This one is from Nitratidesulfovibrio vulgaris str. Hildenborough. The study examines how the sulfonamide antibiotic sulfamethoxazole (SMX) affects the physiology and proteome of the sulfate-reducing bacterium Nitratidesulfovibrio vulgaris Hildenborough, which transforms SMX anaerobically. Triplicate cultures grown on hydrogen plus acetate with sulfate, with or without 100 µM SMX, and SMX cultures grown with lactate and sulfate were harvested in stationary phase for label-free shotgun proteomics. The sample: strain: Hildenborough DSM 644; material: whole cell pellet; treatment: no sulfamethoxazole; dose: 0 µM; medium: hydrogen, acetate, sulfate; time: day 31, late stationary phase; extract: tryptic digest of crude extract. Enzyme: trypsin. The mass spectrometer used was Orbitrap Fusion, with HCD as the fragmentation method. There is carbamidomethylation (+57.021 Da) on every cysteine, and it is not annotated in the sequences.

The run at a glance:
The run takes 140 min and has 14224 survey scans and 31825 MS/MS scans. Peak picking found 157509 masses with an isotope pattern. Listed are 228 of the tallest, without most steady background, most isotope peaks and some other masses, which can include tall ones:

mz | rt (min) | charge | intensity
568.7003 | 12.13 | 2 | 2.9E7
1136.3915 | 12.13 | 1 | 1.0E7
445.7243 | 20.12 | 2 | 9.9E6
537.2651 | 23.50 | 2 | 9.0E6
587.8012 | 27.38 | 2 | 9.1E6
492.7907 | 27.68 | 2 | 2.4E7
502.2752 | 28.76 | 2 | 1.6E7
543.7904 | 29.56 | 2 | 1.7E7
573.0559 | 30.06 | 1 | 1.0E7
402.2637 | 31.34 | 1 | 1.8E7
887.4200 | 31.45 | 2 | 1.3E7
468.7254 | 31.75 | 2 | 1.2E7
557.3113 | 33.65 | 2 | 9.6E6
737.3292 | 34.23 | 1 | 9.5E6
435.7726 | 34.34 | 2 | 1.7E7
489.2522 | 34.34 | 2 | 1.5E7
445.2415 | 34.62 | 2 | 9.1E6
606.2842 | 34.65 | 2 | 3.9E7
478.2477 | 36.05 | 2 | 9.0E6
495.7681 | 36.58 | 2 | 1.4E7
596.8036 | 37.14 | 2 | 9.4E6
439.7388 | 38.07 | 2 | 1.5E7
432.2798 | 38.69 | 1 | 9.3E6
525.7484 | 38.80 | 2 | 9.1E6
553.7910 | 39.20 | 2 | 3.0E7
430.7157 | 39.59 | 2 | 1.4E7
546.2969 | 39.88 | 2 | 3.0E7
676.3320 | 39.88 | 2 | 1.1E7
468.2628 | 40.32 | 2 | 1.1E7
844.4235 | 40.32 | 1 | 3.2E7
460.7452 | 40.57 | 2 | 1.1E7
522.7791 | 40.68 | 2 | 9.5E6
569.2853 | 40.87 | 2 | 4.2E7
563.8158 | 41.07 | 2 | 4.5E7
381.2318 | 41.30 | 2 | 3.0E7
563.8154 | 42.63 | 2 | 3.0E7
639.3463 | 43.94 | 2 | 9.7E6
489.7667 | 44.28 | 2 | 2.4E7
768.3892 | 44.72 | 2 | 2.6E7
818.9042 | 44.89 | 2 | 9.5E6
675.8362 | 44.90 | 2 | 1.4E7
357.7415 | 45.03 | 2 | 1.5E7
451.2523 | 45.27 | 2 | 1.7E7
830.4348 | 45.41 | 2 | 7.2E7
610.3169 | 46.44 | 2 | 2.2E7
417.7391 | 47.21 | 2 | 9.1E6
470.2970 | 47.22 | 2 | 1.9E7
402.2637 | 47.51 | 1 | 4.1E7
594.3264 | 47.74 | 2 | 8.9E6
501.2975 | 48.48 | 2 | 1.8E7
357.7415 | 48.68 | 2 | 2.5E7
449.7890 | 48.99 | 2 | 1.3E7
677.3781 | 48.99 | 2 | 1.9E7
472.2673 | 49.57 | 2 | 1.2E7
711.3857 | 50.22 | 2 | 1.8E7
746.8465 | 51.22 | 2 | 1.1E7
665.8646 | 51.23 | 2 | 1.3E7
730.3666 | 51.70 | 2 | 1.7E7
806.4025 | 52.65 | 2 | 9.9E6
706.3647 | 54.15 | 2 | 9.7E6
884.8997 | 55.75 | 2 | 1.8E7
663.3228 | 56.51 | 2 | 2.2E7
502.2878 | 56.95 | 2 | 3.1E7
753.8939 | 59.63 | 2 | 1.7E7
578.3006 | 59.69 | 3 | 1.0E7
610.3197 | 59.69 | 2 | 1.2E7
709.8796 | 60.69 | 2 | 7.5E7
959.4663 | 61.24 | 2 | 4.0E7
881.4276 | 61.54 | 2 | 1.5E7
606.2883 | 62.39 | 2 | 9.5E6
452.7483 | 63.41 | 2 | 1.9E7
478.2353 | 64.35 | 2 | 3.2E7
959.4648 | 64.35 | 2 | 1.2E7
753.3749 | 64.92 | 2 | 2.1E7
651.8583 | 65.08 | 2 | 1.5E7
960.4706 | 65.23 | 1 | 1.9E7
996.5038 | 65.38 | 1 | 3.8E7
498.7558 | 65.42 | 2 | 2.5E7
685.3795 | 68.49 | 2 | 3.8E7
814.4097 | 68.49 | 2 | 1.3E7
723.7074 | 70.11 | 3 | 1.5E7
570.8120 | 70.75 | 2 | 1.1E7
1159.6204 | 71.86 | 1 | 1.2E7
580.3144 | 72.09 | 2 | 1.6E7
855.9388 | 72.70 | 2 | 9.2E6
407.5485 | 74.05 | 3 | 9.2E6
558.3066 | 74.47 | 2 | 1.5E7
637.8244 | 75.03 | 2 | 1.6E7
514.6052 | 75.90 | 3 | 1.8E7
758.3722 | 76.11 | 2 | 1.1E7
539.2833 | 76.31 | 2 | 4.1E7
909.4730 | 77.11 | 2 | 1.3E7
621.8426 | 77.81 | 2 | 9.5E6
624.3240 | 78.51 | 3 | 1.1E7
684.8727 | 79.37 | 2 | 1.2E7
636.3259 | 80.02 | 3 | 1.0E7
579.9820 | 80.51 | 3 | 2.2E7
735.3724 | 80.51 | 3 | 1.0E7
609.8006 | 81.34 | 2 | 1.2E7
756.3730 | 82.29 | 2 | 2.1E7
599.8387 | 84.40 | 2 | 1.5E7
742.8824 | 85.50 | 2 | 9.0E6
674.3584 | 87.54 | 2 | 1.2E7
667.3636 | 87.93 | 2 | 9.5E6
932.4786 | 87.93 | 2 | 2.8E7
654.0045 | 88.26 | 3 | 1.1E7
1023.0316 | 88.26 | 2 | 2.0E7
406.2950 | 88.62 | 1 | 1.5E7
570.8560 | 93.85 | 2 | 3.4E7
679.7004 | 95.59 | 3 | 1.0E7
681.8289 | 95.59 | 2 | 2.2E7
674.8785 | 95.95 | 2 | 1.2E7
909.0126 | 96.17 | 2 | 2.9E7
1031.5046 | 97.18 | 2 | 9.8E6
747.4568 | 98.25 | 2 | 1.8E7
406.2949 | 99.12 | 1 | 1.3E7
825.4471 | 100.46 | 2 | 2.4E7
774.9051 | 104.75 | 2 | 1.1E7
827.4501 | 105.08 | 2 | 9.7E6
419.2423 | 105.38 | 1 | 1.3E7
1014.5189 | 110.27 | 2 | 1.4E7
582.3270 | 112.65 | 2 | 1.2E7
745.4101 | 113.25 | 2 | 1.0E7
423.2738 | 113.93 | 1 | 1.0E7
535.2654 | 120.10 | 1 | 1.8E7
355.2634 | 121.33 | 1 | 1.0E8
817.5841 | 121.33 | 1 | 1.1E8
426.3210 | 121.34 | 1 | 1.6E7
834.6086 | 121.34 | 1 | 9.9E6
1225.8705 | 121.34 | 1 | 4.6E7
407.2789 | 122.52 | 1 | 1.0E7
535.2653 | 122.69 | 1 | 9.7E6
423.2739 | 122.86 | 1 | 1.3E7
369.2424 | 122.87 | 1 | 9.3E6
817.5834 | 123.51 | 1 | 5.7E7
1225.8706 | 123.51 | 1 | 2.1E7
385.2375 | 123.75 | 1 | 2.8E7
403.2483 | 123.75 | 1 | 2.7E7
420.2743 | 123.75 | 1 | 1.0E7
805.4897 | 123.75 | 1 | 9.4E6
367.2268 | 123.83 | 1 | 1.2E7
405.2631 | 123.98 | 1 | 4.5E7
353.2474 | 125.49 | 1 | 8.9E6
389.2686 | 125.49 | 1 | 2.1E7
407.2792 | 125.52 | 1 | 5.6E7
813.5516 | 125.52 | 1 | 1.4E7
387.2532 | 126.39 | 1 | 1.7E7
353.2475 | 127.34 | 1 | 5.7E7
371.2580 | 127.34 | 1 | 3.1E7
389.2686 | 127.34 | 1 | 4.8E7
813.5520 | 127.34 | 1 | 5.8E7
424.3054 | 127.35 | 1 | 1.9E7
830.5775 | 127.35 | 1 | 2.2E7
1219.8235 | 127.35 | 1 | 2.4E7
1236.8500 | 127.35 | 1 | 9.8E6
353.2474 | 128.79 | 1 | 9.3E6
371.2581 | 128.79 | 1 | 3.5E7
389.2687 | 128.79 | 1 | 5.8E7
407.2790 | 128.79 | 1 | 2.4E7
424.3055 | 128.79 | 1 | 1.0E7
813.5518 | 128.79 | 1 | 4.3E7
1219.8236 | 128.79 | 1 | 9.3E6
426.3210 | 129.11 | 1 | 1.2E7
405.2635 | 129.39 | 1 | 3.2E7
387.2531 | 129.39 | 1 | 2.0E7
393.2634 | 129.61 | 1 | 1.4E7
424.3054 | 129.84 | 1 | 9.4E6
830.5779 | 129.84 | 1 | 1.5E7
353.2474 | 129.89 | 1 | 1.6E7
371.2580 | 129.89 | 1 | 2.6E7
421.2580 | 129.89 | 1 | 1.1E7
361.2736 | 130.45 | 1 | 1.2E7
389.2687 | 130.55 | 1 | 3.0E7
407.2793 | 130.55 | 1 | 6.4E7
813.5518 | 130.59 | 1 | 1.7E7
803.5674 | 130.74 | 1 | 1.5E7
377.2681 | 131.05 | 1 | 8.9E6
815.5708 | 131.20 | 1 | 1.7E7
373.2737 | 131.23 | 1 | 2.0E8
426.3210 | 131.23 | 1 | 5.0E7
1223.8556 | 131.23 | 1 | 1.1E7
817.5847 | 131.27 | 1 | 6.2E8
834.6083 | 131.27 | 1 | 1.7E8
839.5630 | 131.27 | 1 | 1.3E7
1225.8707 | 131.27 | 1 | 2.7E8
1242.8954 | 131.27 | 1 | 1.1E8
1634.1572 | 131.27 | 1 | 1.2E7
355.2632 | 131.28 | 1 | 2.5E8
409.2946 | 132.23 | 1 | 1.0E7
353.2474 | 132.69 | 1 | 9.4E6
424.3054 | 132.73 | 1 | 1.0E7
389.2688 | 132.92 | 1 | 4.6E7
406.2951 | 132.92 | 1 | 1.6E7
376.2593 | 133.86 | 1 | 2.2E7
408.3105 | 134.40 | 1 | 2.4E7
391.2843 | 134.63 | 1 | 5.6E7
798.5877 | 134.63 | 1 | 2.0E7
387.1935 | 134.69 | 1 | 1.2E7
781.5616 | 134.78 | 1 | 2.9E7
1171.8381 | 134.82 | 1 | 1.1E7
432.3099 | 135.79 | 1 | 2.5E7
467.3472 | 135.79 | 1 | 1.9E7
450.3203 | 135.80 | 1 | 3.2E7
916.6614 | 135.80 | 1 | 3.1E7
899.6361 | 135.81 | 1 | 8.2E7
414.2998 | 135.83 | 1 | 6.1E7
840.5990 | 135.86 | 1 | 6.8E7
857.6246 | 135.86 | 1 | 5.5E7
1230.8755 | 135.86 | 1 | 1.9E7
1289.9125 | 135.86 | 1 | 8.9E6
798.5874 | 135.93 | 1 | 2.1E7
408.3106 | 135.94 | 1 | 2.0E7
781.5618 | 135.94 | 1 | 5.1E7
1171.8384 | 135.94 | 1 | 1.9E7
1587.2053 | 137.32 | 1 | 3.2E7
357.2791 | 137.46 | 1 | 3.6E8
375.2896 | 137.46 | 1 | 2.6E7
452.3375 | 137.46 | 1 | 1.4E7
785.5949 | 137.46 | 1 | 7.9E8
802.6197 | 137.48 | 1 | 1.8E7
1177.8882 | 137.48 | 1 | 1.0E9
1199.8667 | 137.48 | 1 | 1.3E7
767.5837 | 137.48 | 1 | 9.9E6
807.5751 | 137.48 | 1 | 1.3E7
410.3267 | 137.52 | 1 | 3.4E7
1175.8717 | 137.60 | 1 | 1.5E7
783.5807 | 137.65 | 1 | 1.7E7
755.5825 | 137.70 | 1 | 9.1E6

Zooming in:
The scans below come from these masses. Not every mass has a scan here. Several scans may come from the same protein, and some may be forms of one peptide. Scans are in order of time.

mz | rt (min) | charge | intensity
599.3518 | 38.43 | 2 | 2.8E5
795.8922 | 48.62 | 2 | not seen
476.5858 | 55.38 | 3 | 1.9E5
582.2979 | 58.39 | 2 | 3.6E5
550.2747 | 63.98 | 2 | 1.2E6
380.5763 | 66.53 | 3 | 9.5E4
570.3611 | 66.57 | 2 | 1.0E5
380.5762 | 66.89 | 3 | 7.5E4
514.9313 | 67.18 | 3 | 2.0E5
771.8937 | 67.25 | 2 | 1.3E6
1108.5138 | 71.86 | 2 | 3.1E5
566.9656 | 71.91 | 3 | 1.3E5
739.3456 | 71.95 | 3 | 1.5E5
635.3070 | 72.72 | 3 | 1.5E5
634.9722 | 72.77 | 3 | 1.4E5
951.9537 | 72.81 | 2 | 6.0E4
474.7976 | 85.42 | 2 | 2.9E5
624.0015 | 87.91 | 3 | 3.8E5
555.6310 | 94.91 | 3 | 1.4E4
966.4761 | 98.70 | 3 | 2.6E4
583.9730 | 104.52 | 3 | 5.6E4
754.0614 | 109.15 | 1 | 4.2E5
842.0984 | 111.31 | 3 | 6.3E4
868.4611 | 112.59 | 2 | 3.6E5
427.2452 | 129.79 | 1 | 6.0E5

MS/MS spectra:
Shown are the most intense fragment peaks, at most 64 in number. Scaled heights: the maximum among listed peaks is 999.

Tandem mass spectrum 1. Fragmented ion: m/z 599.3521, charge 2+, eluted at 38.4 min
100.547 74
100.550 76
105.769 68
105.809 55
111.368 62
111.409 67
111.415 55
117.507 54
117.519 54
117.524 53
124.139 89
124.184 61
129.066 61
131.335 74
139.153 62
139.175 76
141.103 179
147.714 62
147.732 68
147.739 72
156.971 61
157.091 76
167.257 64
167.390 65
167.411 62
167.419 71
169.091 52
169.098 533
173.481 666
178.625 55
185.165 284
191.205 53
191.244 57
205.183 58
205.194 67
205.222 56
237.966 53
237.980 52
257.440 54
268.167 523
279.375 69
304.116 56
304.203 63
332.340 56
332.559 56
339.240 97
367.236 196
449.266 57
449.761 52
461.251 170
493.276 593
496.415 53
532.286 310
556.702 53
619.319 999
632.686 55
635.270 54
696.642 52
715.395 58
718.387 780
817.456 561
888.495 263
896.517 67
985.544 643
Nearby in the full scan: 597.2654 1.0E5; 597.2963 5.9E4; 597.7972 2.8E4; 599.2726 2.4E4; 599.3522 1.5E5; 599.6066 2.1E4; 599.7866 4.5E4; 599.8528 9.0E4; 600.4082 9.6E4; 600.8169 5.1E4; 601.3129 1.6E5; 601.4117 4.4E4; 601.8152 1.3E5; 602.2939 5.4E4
Shortlist:
#1 IVPAVVSATGGAR (99%)
Protein: FAD-dependent oxidoreductase 2 FAD-binding domain-containing protein (DVU_3091, Q726L5)
Peak assignments:
internal-GA 129.066
internal-PA-CO 141.103
internal-PA 169.098
a2 185.165
internal-VPA 268.167
internal-VPAV 367.236
y5 461.251
y11++ 493.276
y6 532.286
y7 619.319
y8 718.387
y9 817.456
y10 888.495
y11 985.544

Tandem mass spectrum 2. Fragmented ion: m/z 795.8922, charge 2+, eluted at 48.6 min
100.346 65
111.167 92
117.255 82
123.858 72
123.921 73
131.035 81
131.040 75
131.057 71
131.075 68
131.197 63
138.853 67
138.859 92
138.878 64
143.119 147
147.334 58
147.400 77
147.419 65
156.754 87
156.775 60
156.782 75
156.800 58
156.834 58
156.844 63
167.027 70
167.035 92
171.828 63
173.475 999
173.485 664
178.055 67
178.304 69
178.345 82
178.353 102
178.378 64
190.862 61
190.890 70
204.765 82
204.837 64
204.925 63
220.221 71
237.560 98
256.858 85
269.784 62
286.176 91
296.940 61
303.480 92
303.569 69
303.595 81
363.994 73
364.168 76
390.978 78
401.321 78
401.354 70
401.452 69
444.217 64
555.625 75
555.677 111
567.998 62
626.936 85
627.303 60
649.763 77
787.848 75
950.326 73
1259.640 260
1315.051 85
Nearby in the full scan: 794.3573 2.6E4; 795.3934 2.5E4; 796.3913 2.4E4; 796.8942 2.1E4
Shortlist: no peptide assigned

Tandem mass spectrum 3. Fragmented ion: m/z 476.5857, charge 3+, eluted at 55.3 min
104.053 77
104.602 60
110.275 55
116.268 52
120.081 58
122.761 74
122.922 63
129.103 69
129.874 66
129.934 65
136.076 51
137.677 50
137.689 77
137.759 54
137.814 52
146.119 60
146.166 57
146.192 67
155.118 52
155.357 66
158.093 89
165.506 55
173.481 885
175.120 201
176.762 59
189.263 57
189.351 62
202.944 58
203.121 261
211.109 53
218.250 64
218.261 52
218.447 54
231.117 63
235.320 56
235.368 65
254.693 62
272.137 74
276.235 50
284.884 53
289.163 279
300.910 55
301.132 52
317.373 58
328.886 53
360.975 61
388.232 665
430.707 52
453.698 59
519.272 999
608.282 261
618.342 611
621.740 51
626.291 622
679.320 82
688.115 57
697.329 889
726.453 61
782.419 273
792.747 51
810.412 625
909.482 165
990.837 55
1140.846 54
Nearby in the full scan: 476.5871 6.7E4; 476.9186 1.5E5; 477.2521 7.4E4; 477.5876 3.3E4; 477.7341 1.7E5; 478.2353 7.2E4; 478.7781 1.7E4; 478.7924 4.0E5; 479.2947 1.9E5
Shortlist:
#1 EARPGDAIVMVGGR (99%)
Protein: Phosphoribosylformylglycinamidine synthase subunit PurL (purL, Q726B8)
Peak assignments:
immonium M 104.053
y1-NH3 158.093
y1 175.120
internal-VM-CO 203.121
internal-VM 231.117
y3-NH3 272.137
y3 289.163
y4 388.232
y5 519.272
b6-H2O 608.282
y6 618.342
b6 626.291
b7-H2O 679.320
b7 697.329
a8 782.419
b8 810.412
b9 909.482

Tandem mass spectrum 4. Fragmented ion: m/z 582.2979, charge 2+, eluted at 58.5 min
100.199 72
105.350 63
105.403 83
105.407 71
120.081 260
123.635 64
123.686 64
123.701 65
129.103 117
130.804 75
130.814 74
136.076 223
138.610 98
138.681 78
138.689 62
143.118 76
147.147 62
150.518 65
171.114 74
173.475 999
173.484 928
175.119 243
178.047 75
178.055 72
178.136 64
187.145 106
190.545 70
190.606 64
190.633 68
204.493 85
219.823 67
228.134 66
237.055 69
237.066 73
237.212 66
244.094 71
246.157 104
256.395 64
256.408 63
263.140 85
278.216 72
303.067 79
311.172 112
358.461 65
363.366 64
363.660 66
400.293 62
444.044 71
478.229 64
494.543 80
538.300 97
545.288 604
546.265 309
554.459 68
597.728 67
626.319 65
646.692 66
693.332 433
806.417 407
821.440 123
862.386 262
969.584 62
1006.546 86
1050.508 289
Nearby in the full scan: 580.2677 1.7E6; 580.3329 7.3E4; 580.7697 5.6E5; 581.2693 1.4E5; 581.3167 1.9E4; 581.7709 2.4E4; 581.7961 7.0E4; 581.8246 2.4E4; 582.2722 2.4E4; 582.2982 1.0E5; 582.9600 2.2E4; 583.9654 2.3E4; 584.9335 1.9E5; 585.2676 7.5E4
Shortlist:
#1 LGGDYIPLCR (99%)
Protein: FAD-dependent oxidoreductase 2 FAD-binding domain-containing protein (DVU_3091, Q726L5)
Peak assignments:
immonium Y 136.076
a2 143.118
b2 171.114
y1 175.119
b3 228.134
y4 545.288
y6 821.440
y9 1050.508
Further peaks fit a co-eluting peptide: EGGILFGQDAR [z=2] - b3 244.094, y2 246.157, y5 546.265, y6 693.332, y7 806.417

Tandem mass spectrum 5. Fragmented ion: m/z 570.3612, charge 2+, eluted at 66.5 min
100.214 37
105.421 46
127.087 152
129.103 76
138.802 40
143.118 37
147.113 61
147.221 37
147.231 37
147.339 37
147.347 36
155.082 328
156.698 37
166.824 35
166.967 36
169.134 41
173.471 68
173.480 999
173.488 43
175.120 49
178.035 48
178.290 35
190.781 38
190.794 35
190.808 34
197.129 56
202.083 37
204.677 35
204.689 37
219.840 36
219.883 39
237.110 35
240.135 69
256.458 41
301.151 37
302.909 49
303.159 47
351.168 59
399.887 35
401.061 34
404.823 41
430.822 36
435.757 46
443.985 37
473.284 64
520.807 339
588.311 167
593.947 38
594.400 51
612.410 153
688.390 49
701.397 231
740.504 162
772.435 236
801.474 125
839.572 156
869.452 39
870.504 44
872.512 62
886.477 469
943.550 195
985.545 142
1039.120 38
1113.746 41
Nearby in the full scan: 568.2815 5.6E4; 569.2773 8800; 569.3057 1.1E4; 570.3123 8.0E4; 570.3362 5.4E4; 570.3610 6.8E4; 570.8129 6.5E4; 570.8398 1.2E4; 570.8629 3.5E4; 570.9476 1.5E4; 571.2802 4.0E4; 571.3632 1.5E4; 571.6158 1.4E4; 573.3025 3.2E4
Shortlist:
#1 GGSVVKPLVGVK (90%)
Protein: Phosphoribosylformylglycinamidine synthase subunit PurL (purL, Q726B8)
Peak assignments:
y1-H2O 129.103
y1 147.113
b3 202.083
b4 301.151
y6 612.410
y7 740.504
y8 839.572
Further peaks fit a co-eluting peptide: GPVNALDNALR [z=2] - b2 155.082, y1 175.120, y4 473.284, y5 588.311, y6 701.397, y7 772.435, y8 886.477, y9 985.545

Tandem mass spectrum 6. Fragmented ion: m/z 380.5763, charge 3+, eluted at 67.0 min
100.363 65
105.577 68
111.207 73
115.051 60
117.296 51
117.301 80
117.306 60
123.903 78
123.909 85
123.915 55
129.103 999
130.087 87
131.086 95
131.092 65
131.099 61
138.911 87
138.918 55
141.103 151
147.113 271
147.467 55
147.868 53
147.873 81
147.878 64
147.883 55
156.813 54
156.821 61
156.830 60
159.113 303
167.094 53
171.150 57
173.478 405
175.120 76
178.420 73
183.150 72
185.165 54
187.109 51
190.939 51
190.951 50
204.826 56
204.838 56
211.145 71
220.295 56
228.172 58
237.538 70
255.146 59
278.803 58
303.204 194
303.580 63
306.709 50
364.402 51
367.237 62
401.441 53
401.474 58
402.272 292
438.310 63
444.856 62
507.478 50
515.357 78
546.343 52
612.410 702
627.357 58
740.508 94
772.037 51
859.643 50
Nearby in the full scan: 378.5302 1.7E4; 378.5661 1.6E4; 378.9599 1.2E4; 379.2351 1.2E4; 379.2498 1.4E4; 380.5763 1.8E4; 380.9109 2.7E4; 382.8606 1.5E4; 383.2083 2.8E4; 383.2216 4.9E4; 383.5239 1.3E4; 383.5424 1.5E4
The same neutral mass as scan 5, at another charge and at about the same time. Recurring here: scan 5's y1, y6 and y7.
Shortlist:
#1 GGSVVKPLVGVK (99%)
Protein: Phosphoribosylformylglycinamidine synthase subunit PurL (purL, Q726B8)
Peak assignments:
b2 115.051
y1-H2O 129.103
y1-NH3 130.087
y1 147.113
y2-H2O 228.172
y3 303.204
y6++ 306.709
internal-PLVG 367.237
y4 402.272
internal-VKPL 438.310
y5 515.357
y6 612.410
y7 740.508

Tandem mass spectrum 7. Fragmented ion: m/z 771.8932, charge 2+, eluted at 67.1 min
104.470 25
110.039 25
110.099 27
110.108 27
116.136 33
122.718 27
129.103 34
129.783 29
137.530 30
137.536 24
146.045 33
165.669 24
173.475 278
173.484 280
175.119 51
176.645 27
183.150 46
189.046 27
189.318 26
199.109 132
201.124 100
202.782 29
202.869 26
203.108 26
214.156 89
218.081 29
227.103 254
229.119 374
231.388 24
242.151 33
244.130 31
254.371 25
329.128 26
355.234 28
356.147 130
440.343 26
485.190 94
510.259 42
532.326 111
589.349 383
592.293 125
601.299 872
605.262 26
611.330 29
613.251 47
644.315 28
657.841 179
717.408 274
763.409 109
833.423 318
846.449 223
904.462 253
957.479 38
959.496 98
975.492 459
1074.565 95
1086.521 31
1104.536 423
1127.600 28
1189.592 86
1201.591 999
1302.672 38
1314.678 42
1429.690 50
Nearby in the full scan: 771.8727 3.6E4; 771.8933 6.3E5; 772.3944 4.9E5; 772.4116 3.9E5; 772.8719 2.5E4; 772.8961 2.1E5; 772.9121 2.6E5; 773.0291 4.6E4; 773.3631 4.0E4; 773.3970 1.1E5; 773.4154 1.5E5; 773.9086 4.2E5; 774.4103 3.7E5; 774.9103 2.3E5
Shortlist:
#1 IDLPEEEQGPFLR (99%)
Protein: Phosphoribosylformylglycinamidine synthase subunit PurL (purL, Q726B8)
Peak assignments:
y1 175.119
internal-PE-CO 199.109
a2 201.124
internal-PE 227.103
b2 229.119
internal-PEE 356.147
internal-PEEE 485.190
y4 532.326
y5 589.349
y10-H2O++ 592.293
y10++ 601.299
internal-PEEEQ 613.251
y11++ 657.841
y6 717.408
y7 846.449
y8-H2O 957.479
y8 975.492
y9-H2O 1086.521
y9 1104.536
y10 1201.591
y11 1314.678
y12 1429.690

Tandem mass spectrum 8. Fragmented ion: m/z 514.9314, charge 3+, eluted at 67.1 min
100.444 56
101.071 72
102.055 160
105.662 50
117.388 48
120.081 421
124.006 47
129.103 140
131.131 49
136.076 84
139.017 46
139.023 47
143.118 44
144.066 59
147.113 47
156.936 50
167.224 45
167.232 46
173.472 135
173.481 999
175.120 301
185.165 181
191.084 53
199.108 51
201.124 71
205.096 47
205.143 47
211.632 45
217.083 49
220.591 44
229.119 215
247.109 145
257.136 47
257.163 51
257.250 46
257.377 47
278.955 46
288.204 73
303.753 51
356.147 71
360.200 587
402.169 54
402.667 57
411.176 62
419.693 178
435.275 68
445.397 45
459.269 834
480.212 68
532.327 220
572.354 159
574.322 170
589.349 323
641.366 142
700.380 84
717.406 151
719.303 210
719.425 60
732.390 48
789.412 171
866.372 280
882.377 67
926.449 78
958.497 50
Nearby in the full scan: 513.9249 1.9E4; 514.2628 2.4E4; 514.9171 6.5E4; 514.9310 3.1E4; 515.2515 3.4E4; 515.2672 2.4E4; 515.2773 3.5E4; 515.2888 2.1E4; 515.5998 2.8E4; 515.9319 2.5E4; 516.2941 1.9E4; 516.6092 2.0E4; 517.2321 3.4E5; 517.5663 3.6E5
Same neutral mass as scan 7, in a different charge state and at about the same time. Recurring here: scan 7's b2, y1, y4, y5 and y6.
Shortlist:
#1 IDLPEEEQGPFLR (99%)
Protein: Phosphoribosylformylglycinamidine synthase subunit PurL (purL, Q726B8)
Peak assignments:
immonium Q 101.071
immonium E 102.055
immonium F 120.081
y1 175.120
a2 201.124
b2 229.119
y2 288.204
internal-PEE 356.147
y3 435.275
y4 532.327
y5 589.349
y6-NH3 700.380
y6 717.406

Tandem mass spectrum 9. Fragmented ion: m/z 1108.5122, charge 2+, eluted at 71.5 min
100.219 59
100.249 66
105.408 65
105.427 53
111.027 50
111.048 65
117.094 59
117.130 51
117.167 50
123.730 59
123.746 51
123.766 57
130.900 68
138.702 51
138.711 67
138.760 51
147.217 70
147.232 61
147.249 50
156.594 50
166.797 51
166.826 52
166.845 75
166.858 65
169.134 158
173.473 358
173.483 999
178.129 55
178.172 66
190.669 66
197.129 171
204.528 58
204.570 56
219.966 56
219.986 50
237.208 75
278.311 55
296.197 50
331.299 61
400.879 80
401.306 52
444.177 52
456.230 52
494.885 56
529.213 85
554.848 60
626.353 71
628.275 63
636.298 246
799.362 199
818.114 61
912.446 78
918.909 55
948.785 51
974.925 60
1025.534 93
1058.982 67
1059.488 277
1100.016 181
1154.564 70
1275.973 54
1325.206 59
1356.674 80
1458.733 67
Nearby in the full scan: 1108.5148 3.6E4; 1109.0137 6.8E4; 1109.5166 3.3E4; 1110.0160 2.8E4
Shortlist:
#1 VPVCGDMTTTELLYSESASR (99%)
Protein: Phosphoribosylformylglycinamidine synthase subunit PurL (purL, Q726B8)
Peak assignments:
a2 169.134
b2 197.129
b3 296.197
b4 456.230
internal-PVCGD 529.213
b6 628.275
y6 636.298
y7 799.362
y8 912.446
y9 1025.534
y19++ 1058.982
precursor-NH3++ 1100.016
y10 1154.564
y12 1356.674

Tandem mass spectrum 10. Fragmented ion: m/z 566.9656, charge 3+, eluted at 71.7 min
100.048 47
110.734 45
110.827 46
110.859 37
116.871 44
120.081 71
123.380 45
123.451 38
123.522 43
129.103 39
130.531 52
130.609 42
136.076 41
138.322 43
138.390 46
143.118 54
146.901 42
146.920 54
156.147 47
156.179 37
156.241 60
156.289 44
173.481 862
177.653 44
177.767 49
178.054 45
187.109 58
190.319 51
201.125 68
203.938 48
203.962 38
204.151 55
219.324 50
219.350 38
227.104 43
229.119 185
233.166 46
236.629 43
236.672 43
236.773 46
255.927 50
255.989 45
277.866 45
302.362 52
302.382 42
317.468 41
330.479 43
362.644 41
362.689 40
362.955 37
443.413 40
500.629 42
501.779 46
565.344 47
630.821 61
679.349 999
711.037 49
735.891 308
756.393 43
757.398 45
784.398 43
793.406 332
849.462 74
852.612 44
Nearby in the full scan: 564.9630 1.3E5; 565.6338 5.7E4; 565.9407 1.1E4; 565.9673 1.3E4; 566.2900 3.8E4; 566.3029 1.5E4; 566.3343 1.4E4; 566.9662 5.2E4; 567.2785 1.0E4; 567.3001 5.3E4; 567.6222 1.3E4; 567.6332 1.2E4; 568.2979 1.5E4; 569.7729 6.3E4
Against scan 7, the neutral mass is about 156.10 Da heavier. Recurring here: scan 7's b2. Shifted by that mass, divided by the ion's charge: that scan's y10++ to 679.349 (y11++ here), y11++ to 735.891 (y12++ here).
Shortlist:
#1 IDLPEEEQGPFLRR (90%)
Protein: Phosphoribosylformylglycinamidine synthase subunit PurL (purL, Q726B8)
Peak assignments:
immonium F 120.081
a2 201.125
b2 229.119
y8++ 501.779
y10++ 630.821
y11++ 679.349
y12++ 735.891
y13-H2O++ 784.398
y13++ 793.406

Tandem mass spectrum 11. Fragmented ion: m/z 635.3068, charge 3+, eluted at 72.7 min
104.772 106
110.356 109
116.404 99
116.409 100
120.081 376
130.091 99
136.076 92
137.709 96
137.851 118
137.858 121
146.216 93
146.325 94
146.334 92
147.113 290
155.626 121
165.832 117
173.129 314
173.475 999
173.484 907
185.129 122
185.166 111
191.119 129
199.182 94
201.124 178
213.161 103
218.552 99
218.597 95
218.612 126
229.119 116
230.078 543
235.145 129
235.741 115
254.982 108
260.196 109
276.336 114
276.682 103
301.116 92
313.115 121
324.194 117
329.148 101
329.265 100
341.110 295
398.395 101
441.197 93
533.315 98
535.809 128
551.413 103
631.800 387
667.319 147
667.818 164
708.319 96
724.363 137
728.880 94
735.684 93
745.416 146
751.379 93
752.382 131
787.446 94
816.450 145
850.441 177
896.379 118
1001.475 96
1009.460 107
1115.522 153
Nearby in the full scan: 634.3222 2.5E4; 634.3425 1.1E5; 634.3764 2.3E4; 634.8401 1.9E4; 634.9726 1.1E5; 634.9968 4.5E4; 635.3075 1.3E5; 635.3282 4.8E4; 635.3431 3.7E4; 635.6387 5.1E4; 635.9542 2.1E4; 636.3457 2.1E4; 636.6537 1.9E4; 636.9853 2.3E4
Shortlist:
#1 DNAGVIAFNDTHDICIK picked at isotope +1 (99%)
Protein: Phosphoribosylformylglycinamidine synthase subunit PurL (purL, Q726B8)
Peak assignments:
immonium F 120.081
y1 147.113
b2 230.078
y2 260.196
b3 301.116
b4-NH3 341.110
y4 533.315
y10++ 631.800
y11++ 667.319
y11++ isotope 667.818
y8 1001.475
y9 1115.522

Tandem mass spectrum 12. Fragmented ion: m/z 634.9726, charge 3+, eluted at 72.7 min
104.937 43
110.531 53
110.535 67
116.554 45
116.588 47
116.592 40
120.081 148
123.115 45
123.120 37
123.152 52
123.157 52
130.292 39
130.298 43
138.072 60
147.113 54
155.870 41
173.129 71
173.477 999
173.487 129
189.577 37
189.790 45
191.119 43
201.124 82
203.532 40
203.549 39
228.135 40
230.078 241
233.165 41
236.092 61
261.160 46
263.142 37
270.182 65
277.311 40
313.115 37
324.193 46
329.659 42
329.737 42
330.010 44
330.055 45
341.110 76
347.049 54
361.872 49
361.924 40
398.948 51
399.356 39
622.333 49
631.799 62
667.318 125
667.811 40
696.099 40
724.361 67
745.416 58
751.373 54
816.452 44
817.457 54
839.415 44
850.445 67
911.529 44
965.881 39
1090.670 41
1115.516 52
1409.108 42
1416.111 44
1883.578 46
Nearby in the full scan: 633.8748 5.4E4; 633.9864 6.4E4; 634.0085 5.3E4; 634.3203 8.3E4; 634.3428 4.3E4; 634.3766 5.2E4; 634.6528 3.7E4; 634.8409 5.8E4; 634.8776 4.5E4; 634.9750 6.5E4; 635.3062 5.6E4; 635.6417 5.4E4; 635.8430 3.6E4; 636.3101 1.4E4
Shortlist:
#1 DNAGVIAFNDTHDICIK (85%)
Protein: Phosphoribosylformylglycinamidine synthase subunit PurL (purL, Q726B8)
Peak assignments:
immonium F 120.081
y1 147.113
b2 230.078
b4-NH3 341.110
y10++ 631.799
y11++ 667.318
y9 1115.516

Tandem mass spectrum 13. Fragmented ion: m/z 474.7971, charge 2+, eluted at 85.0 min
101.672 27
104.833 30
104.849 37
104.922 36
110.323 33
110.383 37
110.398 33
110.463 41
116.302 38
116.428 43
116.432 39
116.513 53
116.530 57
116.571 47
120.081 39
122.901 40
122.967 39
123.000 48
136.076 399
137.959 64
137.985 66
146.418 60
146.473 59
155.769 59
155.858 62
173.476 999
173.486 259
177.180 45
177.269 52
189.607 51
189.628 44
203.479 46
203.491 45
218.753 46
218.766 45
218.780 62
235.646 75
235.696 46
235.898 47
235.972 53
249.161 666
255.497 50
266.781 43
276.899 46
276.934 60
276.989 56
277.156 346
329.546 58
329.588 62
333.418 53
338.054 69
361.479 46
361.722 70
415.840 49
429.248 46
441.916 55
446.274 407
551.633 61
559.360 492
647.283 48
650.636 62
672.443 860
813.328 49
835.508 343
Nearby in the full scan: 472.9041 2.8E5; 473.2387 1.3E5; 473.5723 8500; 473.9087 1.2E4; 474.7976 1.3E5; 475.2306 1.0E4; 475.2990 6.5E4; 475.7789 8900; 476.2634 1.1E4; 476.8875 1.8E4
Shortlist:
#1 IYLLGLTR (98%)
Protein: Phosphoribosylformylglycinamidine synthase subunit PurL (purL, Q726B8)
Peak assignments:
immonium Y 136.076
a2 249.161
b2 277.156
y4-NH3 429.248
y4 446.274
y5 559.360
y6 672.443
y7 835.508

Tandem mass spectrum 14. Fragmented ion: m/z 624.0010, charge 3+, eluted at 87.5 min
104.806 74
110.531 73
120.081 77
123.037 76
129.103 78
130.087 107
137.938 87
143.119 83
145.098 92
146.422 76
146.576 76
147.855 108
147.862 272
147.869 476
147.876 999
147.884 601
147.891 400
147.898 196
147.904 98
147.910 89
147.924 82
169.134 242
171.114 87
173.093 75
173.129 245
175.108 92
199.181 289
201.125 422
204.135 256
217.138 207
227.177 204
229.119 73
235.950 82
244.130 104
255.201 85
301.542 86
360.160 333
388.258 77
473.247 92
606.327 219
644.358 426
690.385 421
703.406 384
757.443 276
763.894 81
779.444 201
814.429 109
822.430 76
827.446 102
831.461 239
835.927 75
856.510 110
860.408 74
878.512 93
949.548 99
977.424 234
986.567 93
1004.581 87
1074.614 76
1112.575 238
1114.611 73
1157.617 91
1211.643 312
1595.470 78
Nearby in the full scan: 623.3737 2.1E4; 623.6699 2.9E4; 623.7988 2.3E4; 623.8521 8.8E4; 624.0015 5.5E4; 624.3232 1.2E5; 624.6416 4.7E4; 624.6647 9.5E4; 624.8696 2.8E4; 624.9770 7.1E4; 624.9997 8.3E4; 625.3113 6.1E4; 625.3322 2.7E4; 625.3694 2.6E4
Shortlist: unidentified

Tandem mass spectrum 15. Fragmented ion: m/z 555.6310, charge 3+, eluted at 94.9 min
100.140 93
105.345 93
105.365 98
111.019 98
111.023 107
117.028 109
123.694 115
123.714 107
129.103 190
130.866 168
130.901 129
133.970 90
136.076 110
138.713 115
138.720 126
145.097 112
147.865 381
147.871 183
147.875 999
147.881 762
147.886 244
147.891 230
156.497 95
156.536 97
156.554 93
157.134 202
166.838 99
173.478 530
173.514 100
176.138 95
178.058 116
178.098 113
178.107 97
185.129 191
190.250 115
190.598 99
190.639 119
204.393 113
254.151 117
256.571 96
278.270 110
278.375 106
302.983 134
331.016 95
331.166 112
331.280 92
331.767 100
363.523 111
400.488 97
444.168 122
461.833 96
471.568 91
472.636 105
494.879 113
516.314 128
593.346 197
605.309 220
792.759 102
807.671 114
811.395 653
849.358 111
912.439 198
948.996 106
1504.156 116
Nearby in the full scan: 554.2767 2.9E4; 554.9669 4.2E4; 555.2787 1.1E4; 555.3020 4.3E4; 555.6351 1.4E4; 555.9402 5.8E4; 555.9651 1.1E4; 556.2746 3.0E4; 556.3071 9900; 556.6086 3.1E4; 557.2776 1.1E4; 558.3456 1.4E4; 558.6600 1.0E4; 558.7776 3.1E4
Shortlist:
#1 ALASLPSLTPLEHCR (65%)
Protein: FAD-dependent oxidoreductase 2 FAD-binding domain-containing protein (DVU_3091, Q726L5), if the peptide is right
Peak assignments:
a2 157.134
b2 185.129
y10++ 605.309
y6 811.395
y7 912.439

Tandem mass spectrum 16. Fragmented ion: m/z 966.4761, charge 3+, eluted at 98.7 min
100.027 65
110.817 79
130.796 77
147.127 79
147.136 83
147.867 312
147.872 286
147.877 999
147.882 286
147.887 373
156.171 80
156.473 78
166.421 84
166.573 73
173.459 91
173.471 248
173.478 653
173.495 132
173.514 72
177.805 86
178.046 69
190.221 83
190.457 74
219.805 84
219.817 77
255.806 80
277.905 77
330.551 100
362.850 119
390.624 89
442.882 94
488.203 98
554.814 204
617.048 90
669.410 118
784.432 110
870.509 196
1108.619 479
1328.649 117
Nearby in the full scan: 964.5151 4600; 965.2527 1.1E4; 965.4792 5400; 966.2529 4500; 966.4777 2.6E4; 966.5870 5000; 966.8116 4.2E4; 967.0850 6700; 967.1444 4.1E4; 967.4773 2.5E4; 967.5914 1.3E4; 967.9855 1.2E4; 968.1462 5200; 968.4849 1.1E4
Shortlist:
#1 EMAGSEAAQVLGISCADVPQVDAPAALAR (60%)
Protein: Phosphoribosylformylglycinamidine synthase subunit PurL (purL, Q726B8), if the peptide is right
Peak assignments:
y11++ 554.814
y7 669.410
y8 784.432
y11 1108.619

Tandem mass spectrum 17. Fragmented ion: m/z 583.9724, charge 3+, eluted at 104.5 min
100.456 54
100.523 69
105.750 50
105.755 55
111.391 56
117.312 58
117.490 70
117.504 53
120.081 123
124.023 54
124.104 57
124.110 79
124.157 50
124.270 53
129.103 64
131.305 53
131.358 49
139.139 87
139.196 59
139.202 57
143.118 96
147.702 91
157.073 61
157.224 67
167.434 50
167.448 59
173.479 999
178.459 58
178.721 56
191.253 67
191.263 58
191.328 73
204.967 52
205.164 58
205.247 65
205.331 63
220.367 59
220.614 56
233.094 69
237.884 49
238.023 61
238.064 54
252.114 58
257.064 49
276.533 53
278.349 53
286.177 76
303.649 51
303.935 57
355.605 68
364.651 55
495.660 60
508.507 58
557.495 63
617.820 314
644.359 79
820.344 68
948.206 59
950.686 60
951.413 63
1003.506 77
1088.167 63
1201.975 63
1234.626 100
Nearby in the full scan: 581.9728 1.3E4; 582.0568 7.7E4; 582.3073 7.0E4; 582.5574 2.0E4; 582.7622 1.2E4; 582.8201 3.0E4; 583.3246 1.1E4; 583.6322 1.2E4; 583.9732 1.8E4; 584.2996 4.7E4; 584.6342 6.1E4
Shortlist:
#1 MTLAVPQDKLEAFMR (60%)
Protein: Phosphoribosylformylglycinamidine synthase subunit PurL (purL, Q726B8), if the peptide is right
Peak assignments:
immonium F 120.081
b2 233.094
y10++ 617.820
y10 1234.626

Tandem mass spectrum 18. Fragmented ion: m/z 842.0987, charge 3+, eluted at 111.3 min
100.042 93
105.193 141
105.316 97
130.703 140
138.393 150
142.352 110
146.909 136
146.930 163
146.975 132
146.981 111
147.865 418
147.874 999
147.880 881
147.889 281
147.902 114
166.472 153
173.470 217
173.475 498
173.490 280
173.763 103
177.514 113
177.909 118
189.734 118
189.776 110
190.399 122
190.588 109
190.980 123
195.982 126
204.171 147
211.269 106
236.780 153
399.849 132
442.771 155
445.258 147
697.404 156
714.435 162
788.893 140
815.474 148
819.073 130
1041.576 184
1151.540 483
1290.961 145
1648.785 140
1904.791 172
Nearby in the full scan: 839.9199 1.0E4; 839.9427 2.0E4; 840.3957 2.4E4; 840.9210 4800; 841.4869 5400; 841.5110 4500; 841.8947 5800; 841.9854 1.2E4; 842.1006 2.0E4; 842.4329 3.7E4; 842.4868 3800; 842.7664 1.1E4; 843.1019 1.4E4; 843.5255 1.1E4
Shortlist:
#1 VETHNSPSALDPYGGALTGIVGVNR (60%)
Protein: Phosphoribosylformylglycinamidine synthase subunit PurL (purL, Q726B8), if the peptide is right
Peak assignments:
y4 445.258
y7-NH3 697.404
y7 714.435
y8 815.474
b11 1151.540

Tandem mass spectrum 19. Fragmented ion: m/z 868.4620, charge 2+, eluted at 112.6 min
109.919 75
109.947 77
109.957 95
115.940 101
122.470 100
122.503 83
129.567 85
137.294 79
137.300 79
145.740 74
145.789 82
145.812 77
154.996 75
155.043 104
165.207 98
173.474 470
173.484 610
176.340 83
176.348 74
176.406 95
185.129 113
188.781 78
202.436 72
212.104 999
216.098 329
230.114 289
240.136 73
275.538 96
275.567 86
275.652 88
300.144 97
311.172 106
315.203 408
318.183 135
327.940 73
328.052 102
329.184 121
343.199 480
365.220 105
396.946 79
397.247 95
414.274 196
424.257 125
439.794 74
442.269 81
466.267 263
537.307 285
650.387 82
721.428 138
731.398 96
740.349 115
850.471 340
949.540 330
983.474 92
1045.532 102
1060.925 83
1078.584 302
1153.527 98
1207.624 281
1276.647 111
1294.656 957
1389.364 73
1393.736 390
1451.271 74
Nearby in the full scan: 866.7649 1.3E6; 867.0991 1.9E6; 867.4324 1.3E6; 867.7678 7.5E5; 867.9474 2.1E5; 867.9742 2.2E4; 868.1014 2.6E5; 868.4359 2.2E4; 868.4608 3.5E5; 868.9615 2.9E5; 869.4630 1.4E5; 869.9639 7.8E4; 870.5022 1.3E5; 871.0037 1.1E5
Shortlist:
#1 GTAIVSEEVEALATAFK (99%)
Protein: Phosphoribosylformylglycinamidine synthase subunit PurL (purL, Q726B8)
Peak assignments:
internal-AI 185.129
b3-H2O 212.104
b3 230.114
a4 315.203
b4 343.199
y3 365.220
a5 414.274
b5-H2O 424.257
b5 442.269
y4 466.267
y5 537.307
y6 650.387
y7 721.428
y8 850.471
y9 949.540
y10 1078.584
y11 1207.624
y12-H2O 1276.647
y12 1294.656
y13 1393.736

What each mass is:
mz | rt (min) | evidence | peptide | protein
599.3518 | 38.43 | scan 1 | IVPAVVSATGGAR | FAD-dependent oxidoreductase 2 FAD-binding domain-containing protein (Q726L5)
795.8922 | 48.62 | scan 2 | not assigned | -
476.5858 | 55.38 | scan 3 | EARPGDAIVMVGGR | purL
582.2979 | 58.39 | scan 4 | LGGDYIPLCR | FAD-dependent oxidoreductase 2 FAD-binding domain-containing protein (Q726L5)
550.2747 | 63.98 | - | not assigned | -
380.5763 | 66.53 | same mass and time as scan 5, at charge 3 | GGSVVKPLVGVK | purL
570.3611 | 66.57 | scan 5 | GGSVVKPLVGVK | purL
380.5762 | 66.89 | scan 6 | GGSVVKPLVGVK | purL
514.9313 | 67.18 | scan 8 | IDLPEEEQGPFLR | purL
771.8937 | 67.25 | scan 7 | IDLPEEEQGPFLR | purL
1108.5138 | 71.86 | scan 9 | VPVCGDMTTTELLYSESASR | purL
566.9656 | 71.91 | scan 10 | IDLPEEEQGPFLRR | purL
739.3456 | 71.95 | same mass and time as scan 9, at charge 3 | VPVCGDMTTTELLYSESASR | purL
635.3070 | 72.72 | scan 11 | DNAGVIAFNDTHDICIK picked at isotope +1 | purL
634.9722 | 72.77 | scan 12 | DNAGVIAFNDTHDICIK | purL
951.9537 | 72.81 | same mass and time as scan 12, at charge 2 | DNAGVIAFNDTHDICIK | purL
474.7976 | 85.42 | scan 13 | IYLLGLTR | purL
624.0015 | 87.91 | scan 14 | not assigned | -
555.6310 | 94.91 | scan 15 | ALASLPSLTPLEHCR (uncertain) | FAD-dependent oxidoreductase 2 FAD-binding domain-containing protein (Q726L5), if the peptide is right
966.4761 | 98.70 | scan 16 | EMAGSEAAQVLGISCADVPQVDAPAALAR (uncertain) | purL, if the peptide is right
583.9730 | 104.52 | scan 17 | MTLAVPQDKLEAFMR (uncertain) | purL, if the peptide is right
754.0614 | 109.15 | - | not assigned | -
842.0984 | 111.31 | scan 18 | VETHNSPSALDPYGGALTGIVGVNR (uncertain) | purL, if the peptide is right
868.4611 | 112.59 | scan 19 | GTAIVSEEVEALATAFK | purL
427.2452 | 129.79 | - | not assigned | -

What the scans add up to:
- Scans 1 and 4: 2 peptides of FAD-dependent oxidoreductase 2 FAD-binding domain-containing protein (DVU_3091, Q726L5). These scans cover residues 108-117 and 306-318 of its 448 residues. Scan 15 may belong here too.
- Scans 3, 5, 6, 7, 8, 9, 10, 11, 12, 13 and 19: 8 peptides of Phosphoribosylformylglycinamidine synthase subunit PurL (purL, Q726B8). These scans cover residues 124-140, 261-274, 451-464, 487-498, 653-660, 736-755 and 795-811 of its 816 residues. Scans 16, 17 and 18 may belong here too.